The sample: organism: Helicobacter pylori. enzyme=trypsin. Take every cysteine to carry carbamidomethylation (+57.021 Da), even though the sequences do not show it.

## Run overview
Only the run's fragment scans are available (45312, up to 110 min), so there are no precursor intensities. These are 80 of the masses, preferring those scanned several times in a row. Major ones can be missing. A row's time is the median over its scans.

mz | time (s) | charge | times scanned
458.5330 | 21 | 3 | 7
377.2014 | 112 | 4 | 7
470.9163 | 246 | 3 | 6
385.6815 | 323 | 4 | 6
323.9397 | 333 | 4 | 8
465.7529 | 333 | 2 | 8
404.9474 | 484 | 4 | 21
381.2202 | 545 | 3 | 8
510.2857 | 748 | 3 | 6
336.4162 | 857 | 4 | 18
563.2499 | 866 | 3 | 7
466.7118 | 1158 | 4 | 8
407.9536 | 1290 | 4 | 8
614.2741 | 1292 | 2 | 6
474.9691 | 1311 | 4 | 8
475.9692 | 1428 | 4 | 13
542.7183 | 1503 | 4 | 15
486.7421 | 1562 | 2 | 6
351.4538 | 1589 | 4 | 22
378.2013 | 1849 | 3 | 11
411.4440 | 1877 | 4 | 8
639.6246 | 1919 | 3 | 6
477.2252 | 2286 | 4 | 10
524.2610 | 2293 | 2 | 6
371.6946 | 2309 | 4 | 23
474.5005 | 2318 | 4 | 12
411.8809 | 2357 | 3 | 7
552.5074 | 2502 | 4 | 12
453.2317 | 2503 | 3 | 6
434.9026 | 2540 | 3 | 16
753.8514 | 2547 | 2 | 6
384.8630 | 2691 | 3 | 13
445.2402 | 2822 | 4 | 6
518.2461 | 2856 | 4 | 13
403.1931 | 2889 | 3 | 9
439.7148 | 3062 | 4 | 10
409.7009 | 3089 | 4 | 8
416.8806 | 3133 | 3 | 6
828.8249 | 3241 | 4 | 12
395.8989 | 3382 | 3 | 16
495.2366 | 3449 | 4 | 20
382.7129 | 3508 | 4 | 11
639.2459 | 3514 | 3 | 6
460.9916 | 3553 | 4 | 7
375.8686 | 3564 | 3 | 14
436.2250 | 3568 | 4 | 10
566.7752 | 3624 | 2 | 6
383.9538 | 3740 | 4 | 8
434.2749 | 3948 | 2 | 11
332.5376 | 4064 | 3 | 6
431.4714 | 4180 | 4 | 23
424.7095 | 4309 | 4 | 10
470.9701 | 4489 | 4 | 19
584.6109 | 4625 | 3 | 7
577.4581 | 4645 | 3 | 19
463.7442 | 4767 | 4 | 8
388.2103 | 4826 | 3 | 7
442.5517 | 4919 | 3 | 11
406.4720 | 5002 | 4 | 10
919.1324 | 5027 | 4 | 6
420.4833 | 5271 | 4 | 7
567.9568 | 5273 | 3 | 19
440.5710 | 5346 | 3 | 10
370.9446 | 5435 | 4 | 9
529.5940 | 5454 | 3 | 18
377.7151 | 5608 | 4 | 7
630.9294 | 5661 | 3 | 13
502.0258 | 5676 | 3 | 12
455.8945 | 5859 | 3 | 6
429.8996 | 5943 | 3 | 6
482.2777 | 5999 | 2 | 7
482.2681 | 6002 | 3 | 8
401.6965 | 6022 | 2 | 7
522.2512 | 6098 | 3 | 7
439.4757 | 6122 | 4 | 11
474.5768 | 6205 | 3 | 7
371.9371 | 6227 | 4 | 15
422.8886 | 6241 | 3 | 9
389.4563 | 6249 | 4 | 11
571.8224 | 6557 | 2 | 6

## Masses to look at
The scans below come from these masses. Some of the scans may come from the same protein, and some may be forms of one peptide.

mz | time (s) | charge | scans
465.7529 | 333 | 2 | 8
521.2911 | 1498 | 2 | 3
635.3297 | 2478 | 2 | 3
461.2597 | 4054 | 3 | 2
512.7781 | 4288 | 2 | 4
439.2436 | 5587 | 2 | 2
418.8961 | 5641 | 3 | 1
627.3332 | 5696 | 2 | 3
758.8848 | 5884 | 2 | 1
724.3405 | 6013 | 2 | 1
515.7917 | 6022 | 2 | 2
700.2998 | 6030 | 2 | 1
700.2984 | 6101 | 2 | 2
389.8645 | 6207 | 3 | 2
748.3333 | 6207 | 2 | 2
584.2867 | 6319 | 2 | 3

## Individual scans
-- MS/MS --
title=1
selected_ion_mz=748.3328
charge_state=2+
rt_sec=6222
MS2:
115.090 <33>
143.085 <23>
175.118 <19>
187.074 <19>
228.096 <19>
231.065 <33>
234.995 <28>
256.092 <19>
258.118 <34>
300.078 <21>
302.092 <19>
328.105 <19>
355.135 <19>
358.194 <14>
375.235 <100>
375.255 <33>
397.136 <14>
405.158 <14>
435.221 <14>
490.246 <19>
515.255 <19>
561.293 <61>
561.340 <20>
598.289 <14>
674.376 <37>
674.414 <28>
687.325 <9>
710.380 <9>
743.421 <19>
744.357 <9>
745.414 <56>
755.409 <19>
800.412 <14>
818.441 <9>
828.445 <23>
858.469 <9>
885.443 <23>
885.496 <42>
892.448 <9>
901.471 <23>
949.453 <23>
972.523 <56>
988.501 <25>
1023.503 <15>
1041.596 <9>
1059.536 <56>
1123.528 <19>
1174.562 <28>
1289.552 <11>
Top candidate: AADDSSGM[Oxidation]AIADSLR
Assignment confidence: almost certain
Alternative assignments: n/a
Annotated peaks:
| m/z | ion |
|---|---|
| 175.12 | y1 |
| 375.24 | y3 |
| 561.29 | y5 |
| 674.38 | y6 |
| 745.41 | y7 |
| 892.45 | y8 |
| 1123.53 | y11 |
| 828.45 | y8-CH4SO |
| 1059.54 | y11-CH4SO |
| 1174.56 | y12-CH4SO |

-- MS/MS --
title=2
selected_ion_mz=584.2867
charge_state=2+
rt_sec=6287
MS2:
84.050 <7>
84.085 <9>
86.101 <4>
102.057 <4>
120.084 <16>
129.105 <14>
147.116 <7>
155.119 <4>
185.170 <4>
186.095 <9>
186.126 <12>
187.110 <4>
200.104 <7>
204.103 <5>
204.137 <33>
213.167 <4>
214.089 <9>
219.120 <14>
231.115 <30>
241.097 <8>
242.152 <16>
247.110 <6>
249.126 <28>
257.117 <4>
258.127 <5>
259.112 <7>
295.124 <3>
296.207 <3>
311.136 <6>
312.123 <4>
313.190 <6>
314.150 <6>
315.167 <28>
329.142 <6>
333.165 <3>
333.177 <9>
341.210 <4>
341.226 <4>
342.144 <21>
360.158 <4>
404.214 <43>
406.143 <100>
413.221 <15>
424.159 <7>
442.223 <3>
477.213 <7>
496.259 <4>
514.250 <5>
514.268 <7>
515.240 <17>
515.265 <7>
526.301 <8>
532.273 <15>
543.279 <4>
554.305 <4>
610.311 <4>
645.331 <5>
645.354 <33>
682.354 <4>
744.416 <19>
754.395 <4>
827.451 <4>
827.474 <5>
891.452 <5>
Top candidate: EFM[Oxidation]VLQAEGK
Assignment confidence: almost certain
Alternative assignments: n/a
Annotated peaks:
| m/z | ion |
|---|---|
| 204.14 | y2 |
| 333.18 | y3 |
| 404.21 | y4 |
| 532.27 | y5 |
| 645.35 | y6 |
| 744.42 | y7 |
| 891.45 | y8 |
| 424.16 | b3 |
| 186.13 | y2-H2O |
| 187.11 | y2-NH3 |
| 315.17 | y3-H2O |
| 514.27 | y5-H2O |
| 515.24 | y5-NH3 |
| 258.13 | y5-NH3++ |
| 259.11 | b2-H2O |
| 360.16 | b3-CH4SO |
| 406.14 | b3-H2O |
| 102.06 | a1 |
| 249.13 | a2 |
| 200.10 | int QA |
| 247.11 | int M[Oxidation]V |
| 120.08 | immonium F |

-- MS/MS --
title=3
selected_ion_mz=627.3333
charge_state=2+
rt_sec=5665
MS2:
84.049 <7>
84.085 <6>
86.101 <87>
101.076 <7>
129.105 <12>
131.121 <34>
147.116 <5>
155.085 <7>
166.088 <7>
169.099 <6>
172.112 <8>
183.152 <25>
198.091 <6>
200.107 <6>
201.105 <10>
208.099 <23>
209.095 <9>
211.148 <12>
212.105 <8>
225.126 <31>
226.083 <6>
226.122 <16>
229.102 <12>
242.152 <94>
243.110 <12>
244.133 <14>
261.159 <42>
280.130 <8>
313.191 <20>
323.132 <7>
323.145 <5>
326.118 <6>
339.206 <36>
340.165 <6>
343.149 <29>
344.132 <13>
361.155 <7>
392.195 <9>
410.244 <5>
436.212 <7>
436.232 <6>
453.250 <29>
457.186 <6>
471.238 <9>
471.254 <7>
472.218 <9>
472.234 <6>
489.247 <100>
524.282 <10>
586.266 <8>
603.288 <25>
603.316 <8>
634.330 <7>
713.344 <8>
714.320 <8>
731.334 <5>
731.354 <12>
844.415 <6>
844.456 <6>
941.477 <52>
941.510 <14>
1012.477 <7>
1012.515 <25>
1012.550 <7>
Top candidate: IQAPLQNPMNK
Assignment confidence: almost certain
Alternative assignments: n/a
Annotated peaks:
| m/z | ion |
|---|---|
| 147.12 | y1 |
| 261.16 | y2 |
| 392.20 | y3 |
| 489.25 | y4 |
| 603.29 | y5 |
| 731.35 | y6 |
| 941.48 | y8 |
| 471.25 | y8++ |
| 1012.52 | y9 |
| 242.15 | b2 |
| 313.19 | b3 |
| 410.24 | b4 |
| 129.11 | y1-H2O |
| 244.13 | y2-NH3 |
| 471.24 | y4-H2O |
| 472.22 | y4-NH3 |
| 586.27 | y5-NH3 |
| 714.32 | y6-NH3 |
| 225.13 | b2-NH3 |
| 844.46 | b8-H2O |
| 169.10 | int AP |
| 183.15 | int PL-CO |
| 201.11 | int PM-CO |
| 211.15 | int PL |
| 212.11 | int NP |
| 229.10 | int PM |
| 243.11 | int QN |
| 339.21 | int PLQ |
| 340.17 | int QNP |
| 453.25 | int PLQN |
| 457.19 | int NPMN |

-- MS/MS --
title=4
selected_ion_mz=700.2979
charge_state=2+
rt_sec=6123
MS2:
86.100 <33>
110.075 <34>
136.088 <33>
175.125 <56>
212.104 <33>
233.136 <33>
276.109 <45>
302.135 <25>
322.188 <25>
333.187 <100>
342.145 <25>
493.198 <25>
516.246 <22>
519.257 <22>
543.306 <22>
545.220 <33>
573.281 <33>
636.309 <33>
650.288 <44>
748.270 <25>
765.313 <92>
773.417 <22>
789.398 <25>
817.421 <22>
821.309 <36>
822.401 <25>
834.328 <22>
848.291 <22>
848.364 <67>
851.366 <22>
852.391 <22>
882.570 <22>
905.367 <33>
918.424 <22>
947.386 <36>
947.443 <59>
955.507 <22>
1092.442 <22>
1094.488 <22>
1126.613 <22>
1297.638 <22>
Top candidate: GAM[Oxidation]IVM[Oxidation]DMADSAR
Assignment confidence: highly likely
Alternative assignments: n/a
Annotated peaks:
| m/z | ion |
|---|---|
| 333.19 | y3 |
| 519.26 | y5 |
| 650.29 | y6 |
| 765.31 | y7 |
| 212.10 | b3-CH4SO |

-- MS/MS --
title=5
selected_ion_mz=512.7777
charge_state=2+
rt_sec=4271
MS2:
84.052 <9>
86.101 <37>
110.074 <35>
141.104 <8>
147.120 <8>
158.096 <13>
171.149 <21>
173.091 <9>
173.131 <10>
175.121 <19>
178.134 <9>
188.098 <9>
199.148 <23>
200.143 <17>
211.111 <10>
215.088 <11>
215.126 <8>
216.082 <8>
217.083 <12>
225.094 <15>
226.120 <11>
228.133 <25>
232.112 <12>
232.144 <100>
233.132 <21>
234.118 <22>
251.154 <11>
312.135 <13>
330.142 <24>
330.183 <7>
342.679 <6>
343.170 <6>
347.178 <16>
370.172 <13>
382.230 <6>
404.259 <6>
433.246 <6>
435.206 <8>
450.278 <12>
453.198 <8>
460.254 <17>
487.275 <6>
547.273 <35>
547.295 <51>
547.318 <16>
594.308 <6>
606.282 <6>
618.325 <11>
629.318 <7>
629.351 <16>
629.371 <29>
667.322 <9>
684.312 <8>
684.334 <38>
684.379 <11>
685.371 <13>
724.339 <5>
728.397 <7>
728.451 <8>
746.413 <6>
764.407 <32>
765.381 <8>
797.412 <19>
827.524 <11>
Top candidate: INLHSIDGR
Assignment confidence: almost certain
Alternative assignments: n/a
Annotated peaks:
| m/z | ion |
|---|---|
| 175.12 | y1 |
| 232.14 | y2 |
| 460.25 | y4 |
| 547.27 | y5 |
| 684.33 | y6 |
| 342.68 | y6++ |
| 797.41 | y7 |
| 228.13 | b2 |
| 330.14 | y3-NH3 |
| 667.32 | y6-NH3 |
| 211.11 | b2-NH3 |
| 547.30 | b5-H2O |
| 200.14 | a2 |

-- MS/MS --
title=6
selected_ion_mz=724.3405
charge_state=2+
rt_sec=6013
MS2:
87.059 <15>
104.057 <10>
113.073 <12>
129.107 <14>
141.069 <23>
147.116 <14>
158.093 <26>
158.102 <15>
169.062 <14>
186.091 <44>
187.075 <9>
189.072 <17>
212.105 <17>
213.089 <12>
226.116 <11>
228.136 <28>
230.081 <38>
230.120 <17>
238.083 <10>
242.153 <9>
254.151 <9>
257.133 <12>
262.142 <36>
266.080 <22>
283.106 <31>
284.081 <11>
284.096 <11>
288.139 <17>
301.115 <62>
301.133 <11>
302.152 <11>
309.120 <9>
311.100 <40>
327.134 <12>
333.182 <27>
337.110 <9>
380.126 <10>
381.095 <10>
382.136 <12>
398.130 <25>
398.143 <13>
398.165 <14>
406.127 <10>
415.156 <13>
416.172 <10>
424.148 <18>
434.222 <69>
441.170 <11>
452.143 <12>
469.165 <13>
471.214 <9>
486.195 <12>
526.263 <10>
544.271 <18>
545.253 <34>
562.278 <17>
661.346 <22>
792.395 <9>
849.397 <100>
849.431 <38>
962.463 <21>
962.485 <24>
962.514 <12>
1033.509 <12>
Top candidate: NANDAIGMVQTADK
Assignment confidence: almost certain
Alternative assignments: n/a
Annotated peaks:
| m/z | ion |
|---|---|
| 262.14 | y2 |
| 333.18 | y3 |
| 434.22 | y4 |
| 562.28 | y5 |
| 661.35 | y6 |
| 792.40 | y7 |
| 849.40 | y8 |
| 962.49 | y9 |
| 186.09 | b2 |
| 415.16 | b4 |
| 486.20 | b5 |
| 544.27 | y5-H2O |
| 545.25 | y5-NH3 |
| 169.06 | b2-NH3 |
| 283.11 | b3-NH3 |
| 398.13 | b4-NH3 |
| 469.17 | b5-NH3 |
| 158.09 | a2 |
| 288.14 | int GMV |
| 301.12 | int AND |
| 302.15 | int IGM |

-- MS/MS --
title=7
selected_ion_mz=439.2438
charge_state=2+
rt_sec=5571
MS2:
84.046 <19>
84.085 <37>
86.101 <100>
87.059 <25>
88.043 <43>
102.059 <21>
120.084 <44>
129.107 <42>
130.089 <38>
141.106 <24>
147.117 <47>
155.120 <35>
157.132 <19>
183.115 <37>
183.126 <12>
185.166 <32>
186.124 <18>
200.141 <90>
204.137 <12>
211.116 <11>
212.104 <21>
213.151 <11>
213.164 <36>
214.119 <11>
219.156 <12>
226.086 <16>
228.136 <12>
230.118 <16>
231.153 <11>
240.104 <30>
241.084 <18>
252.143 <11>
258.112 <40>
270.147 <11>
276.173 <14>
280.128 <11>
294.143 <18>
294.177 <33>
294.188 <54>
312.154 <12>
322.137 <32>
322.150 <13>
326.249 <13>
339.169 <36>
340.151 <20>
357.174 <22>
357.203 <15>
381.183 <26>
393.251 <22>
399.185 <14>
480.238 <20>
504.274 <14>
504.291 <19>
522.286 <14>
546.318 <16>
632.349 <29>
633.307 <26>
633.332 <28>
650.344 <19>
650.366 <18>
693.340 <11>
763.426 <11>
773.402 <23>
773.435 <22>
Top candidate: NLQEVFK
Assignment confidence: almost certain
Alternative assignments: n/a
Annotated peaks:
| m/z | ion |
|---|---|
| 294.18 | y2 |
| 522.29 | y4 |
| 650.34 | y5 |
| 763.43 | y6 |
| 504.27 | y4-H2O |
| 357.17 | int QEV |

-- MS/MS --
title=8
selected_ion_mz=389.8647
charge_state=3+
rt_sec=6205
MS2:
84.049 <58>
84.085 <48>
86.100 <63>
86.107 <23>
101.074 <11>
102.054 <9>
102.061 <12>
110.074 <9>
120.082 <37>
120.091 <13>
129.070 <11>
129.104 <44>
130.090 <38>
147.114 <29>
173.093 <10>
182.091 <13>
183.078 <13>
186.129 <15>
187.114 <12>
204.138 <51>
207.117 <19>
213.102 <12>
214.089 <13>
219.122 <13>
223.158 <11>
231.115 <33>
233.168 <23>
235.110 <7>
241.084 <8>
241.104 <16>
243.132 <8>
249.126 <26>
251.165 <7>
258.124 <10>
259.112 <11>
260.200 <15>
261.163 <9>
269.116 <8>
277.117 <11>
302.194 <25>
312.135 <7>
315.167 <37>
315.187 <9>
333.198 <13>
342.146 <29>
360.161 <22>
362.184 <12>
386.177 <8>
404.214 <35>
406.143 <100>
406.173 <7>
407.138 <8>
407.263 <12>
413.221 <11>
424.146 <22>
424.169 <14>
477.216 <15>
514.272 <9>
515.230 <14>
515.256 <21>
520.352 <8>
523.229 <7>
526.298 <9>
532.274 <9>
The same neutral mass as scan 2, at another charge. Recurring here: that scan's y2, y4 and y5.
Top candidate: EFM[Oxidation]VLQAEGK
Assignment confidence: almost certain
Alternative assignments: n/a
Annotated peaks:
| m/z | ion |
|---|---|
| 147.11 | y1 |
| 204.14 | y2 |
| 404.21 | y4 |
| 532.27 | y5 |
| 277.12 | b2 |
| 424.15 | b3 |
| 523.23 | b4 |
| 129.10 | y1-H2O |
| 315.17 | y3-H2O |
| 514.27 | y5-H2O |
| 515.26 | y5-NH3 |
| 258.12 | y5-NH3++ |
| 259.11 | b2-H2O |
| 406.14 | b3-H2O |
| 102.05 | a1 |
| 249.13 | a2 |
| 120.08 | immonium F |

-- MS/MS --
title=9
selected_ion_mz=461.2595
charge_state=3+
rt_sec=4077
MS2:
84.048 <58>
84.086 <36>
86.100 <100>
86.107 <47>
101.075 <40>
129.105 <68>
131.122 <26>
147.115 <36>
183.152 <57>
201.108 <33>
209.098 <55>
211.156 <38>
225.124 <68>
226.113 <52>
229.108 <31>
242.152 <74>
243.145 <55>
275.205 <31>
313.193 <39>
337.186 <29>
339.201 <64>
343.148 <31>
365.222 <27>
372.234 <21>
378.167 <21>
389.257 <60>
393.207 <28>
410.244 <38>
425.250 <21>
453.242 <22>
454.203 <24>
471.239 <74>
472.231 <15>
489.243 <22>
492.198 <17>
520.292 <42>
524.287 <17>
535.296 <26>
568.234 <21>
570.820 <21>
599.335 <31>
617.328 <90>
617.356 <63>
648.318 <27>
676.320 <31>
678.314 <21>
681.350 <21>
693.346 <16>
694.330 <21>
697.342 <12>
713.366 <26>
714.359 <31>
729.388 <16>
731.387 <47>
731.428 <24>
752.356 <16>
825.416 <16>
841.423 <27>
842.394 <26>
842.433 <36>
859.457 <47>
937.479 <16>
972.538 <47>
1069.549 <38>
Relative to scan 3, this peptide measures about 128.10 Da heavier. Recurring here: scan 3's b2, b3, b4 and y1. Shifted by that mass: that scan's y2 to 389.26 (y3 here), y3 to 520.29 (y4 here), y4 to 617.36 (y5 here), y5 to 731.39 (y6 here), y6 to 859.46 (y7 here).
Top candidate: IQAPLQNPMNKK
Assignment confidence: almost certain
Alternative assignments: n/a
Annotated peaks:
| m/z | ion |
|---|---|
| 147.12 | y1 |
| 275.21 | y2 |
| 389.26 | y3 |
| 520.29 | y4 |
| 617.36 | y5 |
| 731.39 | y6 |
| 859.46 | y7 |
| 972.54 | y8 |
| 535.30 | y9++ |
| 570.82 | y10++ |
| 242.15 | b2 |
| 313.19 | b3 |
| 410.24 | b4 |
| 372.23 | y3-NH3 |
| 714.36 | y6-NH3 |
| 842.43 | y7-NH3 |
| 225.12 | b2-NH3 |
| 393.21 | b4-NH3 |
| 343.15 | int NPM |
| 471.24 | int PMNK |
| 681.35 | int PLQNPM |
| 86.10 | immonium L/I |

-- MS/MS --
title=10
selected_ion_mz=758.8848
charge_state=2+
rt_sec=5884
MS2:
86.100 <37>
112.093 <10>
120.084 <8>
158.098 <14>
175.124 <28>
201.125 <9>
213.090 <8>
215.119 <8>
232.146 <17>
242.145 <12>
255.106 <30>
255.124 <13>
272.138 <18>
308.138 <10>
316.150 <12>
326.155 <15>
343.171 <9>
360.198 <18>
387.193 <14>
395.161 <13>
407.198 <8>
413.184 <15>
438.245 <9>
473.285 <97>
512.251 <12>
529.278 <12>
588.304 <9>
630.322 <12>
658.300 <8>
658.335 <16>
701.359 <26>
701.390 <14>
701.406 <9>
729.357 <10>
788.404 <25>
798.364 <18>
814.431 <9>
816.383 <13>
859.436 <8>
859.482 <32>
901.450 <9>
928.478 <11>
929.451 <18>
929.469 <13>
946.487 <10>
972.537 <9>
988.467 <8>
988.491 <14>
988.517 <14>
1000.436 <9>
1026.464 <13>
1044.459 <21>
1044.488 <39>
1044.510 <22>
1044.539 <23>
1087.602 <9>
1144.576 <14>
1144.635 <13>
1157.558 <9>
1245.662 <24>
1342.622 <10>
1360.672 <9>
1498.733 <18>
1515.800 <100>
Top candidate: DRTGVEASLDIQGR
Assignment confidence: almost certain
Alternative assignments: n/a
Annotated peaks:
| m/z | ion |
|---|---|
| 360.20 | y3 |
| 473.29 | y4 |
| 588.30 | y5 |
| 701.39 | y6 |
| 988.52 | y9 |
| 1144.58 | y11 |
| 1245.66 | y12 |
| 272.14 | b2 |
| 529.28 | b5 |
| 729.36 | b7 |
| 816.38 | b8 |
| 929.47 | b9 |
| 1044.49 | b10 |
| 1157.56 | b11 |
| 343.17 | y3-NH3 |
| 255.11 | b2-NH3 |
| 413.18 | b4-NH3 |
| 512.25 | b5-NH3 |
| 798.36 | b8-H2O |
| 701.36 | a7 |
| 316.15 | int SLD |

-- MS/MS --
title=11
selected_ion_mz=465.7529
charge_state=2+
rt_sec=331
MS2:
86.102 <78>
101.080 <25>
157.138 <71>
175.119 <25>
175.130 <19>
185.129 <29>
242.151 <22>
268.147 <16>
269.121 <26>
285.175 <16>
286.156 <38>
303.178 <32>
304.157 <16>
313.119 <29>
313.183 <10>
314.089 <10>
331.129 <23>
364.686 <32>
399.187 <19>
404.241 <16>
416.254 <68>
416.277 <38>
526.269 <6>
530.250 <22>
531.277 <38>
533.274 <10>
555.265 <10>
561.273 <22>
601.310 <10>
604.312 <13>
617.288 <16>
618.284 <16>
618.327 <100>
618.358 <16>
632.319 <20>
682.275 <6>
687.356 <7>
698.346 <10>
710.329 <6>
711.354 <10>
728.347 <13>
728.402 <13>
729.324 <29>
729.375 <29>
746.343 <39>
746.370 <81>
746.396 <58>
Top candidate: ALQSDIQR
Assignment confidence: almost certain
Alternative assignments: n/a
Annotated peaks:
| m/z | ion |
|---|---|
| 175.12 | y1 |
| 303.18 | y2 |
| 416.25 | y3 |
| 618.33 | y5 |
| 746.37 | y6 |
| 185.13 | b2 |
| 313.18 | b3 |
| 286.16 | y2-NH3 |
| 364.69 | y6-H2O++ |

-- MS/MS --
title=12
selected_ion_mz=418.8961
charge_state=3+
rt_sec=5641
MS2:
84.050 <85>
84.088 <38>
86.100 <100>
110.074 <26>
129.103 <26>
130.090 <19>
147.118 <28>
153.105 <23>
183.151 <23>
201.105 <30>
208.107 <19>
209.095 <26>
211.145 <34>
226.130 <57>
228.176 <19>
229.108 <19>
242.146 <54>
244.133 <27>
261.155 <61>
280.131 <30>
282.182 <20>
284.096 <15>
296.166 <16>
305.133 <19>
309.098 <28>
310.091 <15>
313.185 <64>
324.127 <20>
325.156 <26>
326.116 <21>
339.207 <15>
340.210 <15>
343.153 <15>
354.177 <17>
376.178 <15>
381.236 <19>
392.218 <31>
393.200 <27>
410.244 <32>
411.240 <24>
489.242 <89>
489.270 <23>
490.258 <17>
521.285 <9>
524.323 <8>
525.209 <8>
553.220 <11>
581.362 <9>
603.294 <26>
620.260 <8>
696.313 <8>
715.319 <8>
Top candidate: IQAPLQNPMNK via the M+1 peak
Assignment confidence: almost certain
Alternative assignments: n/a
Annotated peaks:
| m/z | ion |
|---|---|
| 261.16 | y2 |
| 489.24 | y4 |
| 603.29 | y5 |
| 242.15 | b2 |
| 313.19 | b3 |
| 410.24 | b4 |
| 129.10 | y1-H2O |
| 244.13 | y2-NH3 |
| 282.18 | int APL |

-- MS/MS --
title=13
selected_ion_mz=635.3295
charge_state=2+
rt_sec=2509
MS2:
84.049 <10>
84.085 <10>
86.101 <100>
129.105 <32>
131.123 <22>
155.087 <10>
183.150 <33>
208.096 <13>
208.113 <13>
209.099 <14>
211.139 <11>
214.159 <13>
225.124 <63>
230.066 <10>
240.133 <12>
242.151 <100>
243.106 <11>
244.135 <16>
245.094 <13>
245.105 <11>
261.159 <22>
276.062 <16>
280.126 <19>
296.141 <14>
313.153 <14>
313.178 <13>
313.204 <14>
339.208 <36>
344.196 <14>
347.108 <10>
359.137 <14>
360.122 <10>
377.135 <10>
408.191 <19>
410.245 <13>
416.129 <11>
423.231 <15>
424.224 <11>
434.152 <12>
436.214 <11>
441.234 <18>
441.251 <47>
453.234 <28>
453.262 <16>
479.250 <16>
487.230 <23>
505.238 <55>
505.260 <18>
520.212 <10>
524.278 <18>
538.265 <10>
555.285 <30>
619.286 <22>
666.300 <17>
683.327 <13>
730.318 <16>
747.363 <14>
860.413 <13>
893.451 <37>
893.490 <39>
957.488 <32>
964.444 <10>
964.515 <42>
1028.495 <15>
Compared with scan 3, the neutral mass is about 15.99 Da heavier. Shared peaks include that scan's b2, b4 and y2. Shifted by that mass, divided by the ion's charge: that scan's y3 to 408.19, y4 to 505.24, y5 to 619.29, y8 to 957.49, y8++ to 479.25.
Top candidate: IQAPLQNPM[Oxidation]NK
Assignment confidence: almost certain
Alternative assignments: n/a
Annotated peaks:
| m/z | ion |
|---|---|
| 261.16 | y2 |
| 408.19 | y3 |
| 505.24 | y4 |
| 619.29 | y5 |
| 860.41 | y7 |
| 957.49 | y8 |
| 479.25 | y8++ |
| 242.15 | b2 |
| 410.25 | b4 |
| 129.11 | y1-H2O |
| 344.20 | y3-CH4SO |
| 441.25 | y4-CH4SO |
| 730.32 | y6-NH3 |
| 893.49 | y8-CH4SO |
| 225.12 | b2-NH3 |
| 359.14 | int NPM[Oxidation] |

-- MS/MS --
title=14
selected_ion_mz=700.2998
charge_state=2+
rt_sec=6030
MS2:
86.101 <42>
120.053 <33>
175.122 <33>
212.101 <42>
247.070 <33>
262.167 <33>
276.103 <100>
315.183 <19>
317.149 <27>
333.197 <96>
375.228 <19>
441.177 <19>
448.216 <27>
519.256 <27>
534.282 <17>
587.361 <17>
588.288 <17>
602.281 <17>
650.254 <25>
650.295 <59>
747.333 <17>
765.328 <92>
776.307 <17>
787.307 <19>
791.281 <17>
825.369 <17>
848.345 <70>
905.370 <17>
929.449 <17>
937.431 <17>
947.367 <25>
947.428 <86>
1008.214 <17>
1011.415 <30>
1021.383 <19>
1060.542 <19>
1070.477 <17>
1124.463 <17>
Same precursor as scan 4, but 2 min earlier. Shared peaks include scan 4's y5, y6 and y7.
Top candidate: GAM[Oxidation]IVM[Oxidation]DMADSAR
Assignment confidence: almost certain
Alternative assignments: n/a
Annotated peaks:
| m/z | ion |
|---|---|
| 175.12 | y1 |
| 448.22 | y4 |
| 519.26 | y5 |
| 650.30 | y6 |
| 765.33 | y7 |
| 1011.42 | y9 |
| 276.10 | b3 |
| 315.18 | y3-H2O |
| 947.43 | y9-CH4SO |

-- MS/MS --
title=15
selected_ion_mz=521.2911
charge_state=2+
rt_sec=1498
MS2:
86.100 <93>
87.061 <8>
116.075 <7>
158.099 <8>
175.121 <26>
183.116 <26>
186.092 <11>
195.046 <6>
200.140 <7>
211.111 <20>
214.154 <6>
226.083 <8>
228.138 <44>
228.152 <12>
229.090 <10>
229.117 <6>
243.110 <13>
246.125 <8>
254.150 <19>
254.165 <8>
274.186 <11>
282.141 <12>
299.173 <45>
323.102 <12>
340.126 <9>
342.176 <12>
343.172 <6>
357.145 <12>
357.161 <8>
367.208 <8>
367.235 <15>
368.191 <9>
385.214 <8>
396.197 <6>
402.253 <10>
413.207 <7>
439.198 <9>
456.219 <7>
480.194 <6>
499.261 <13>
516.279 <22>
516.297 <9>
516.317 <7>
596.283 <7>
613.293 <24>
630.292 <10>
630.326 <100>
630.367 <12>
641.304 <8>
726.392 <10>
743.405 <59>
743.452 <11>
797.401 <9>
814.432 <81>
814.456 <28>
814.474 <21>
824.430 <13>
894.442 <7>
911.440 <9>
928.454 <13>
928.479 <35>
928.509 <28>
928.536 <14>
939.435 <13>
Top candidate: INALNNQVR
Assignment confidence: almost certain
Alternative assignments: n/a
Annotated peaks:
| m/z | ion |
|---|---|
| 175.12 | y1 |
| 274.19 | y2 |
| 402.25 | y3 |
| 516.30 | y4 |
| 630.33 | y5 |
| 743.41 | y6 |
| 814.46 | y7 |
| 928.51 | y8 |
| 228.14 | b2 |
| 299.17 | b3 |
| 385.21 | y3-NH3 |
| 499.26 | y4-NH3 |
| 726.39 | y6-NH3 |
| 211.11 | b2-NH3 |
| 282.14 | b3-NH3 |
| 200.14 | a2 |

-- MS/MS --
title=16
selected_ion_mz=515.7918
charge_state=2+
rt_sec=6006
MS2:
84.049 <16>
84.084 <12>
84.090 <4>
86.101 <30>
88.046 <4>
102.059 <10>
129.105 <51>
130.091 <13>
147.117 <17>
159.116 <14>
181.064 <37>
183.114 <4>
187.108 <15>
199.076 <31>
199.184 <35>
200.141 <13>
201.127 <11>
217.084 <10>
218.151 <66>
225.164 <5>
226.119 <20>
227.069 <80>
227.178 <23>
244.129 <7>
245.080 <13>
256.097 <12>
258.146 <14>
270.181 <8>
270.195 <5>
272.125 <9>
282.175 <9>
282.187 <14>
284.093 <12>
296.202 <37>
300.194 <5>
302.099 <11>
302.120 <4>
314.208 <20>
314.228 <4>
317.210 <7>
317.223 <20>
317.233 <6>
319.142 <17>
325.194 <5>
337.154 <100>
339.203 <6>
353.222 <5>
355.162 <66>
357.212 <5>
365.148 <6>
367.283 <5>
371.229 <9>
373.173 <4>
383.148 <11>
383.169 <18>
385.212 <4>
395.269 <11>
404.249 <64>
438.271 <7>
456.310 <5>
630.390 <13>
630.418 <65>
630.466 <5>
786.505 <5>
Top candidate: EDGVLISVAK
Assignment confidence: almost certain
Alternative assignments: n/a
Annotated peaks:
| m/z | ion |
|---|---|
| 218.15 | y2 |
| 317.22 | y3 |
| 404.25 | y4 |
| 630.42 | y6 |
| 786.51 | y8 |
| 245.08 | b2 |
| 302.10 | b3 |
| 200.14 | y2-H2O |
| 201.13 | y2-NH3 |
| 300.19 | y3-NH3 |
| 227.07 | b2-H2O |
| 284.09 | b3-H2O |
| 383.15 | b4-H2O |
| 217.08 | a2 |
| 258.15 | int SVA |
| 270.18 | int GVL |
| 272.13 | int DGV |
| 314.21 | int LIS |
| 371.23 | int ISVA |
| 385.21 | int DGVL |

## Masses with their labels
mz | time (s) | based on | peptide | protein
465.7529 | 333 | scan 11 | ALQSDIQR | flaB
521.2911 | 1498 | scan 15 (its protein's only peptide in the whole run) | INALNNQVR | alpA (rests on one peptide)
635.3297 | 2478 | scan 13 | IQAPLQNPM[Oxidation]NK | Polyisoprenoid-binding protein (A0A0J8GYW4)
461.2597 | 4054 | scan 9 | IQAPLQNPMNKK | Polyisoprenoid-binding protein (A0A0J8GYW4)
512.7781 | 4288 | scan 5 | INLHSIDGR | flaB
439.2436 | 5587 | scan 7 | NLQEVFK | speE
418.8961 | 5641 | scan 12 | IQAPLQNPMNK via the M+1 peak | Polyisoprenoid-binding protein (A0A0J8GYW4)
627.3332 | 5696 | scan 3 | IQAPLQNPMNK | Polyisoprenoid-binding protein (A0A0J8GYW4)
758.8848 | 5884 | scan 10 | DRTGVEASLDIQGR | flaB
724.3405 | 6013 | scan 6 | NANDAIGMVQTADK | flaB
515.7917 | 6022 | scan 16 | EDGVLISVAK | a variant or close relative of speE
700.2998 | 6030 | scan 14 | GAM[Oxidation]IVM[Oxidation]DMADSAR | flaB
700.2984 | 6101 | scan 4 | GAM[Oxidation]IVM[Oxidation]DMADSAR | flaB
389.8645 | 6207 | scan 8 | EFM[Oxidation]VLQAEGK | Polyisoprenoid-binding protein (A0A0J8GYW4)
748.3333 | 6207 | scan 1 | AADDSSGM[Oxidation]AIADSLR | flaB
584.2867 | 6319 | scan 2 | EFM[Oxidation]VLQAEGK | Polyisoprenoid-binding protein (A0A0J8GYW4)

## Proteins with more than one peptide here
- Scans 1, 4, 5, 6, 10, 11 and 14: 6 peptides of Flagellin B (flaB, Q9ZMV8). These scans cover residues 41-55, 67-80, 111-118, 293-315 and 423-435 of its 514 residues.
- Scans 2, 3, 8, 9, 12 and 13: 3 peptides of Polyisoprenoid-binding protein (HK440_07125, A0A0J8GYW4). These scans cover residues 129-150 of its 182 residues.
- Scans 7 and 16: 2 peptides of Polyamine aminopropyltransferase (speE, Q9ZL11) or of its close relatives.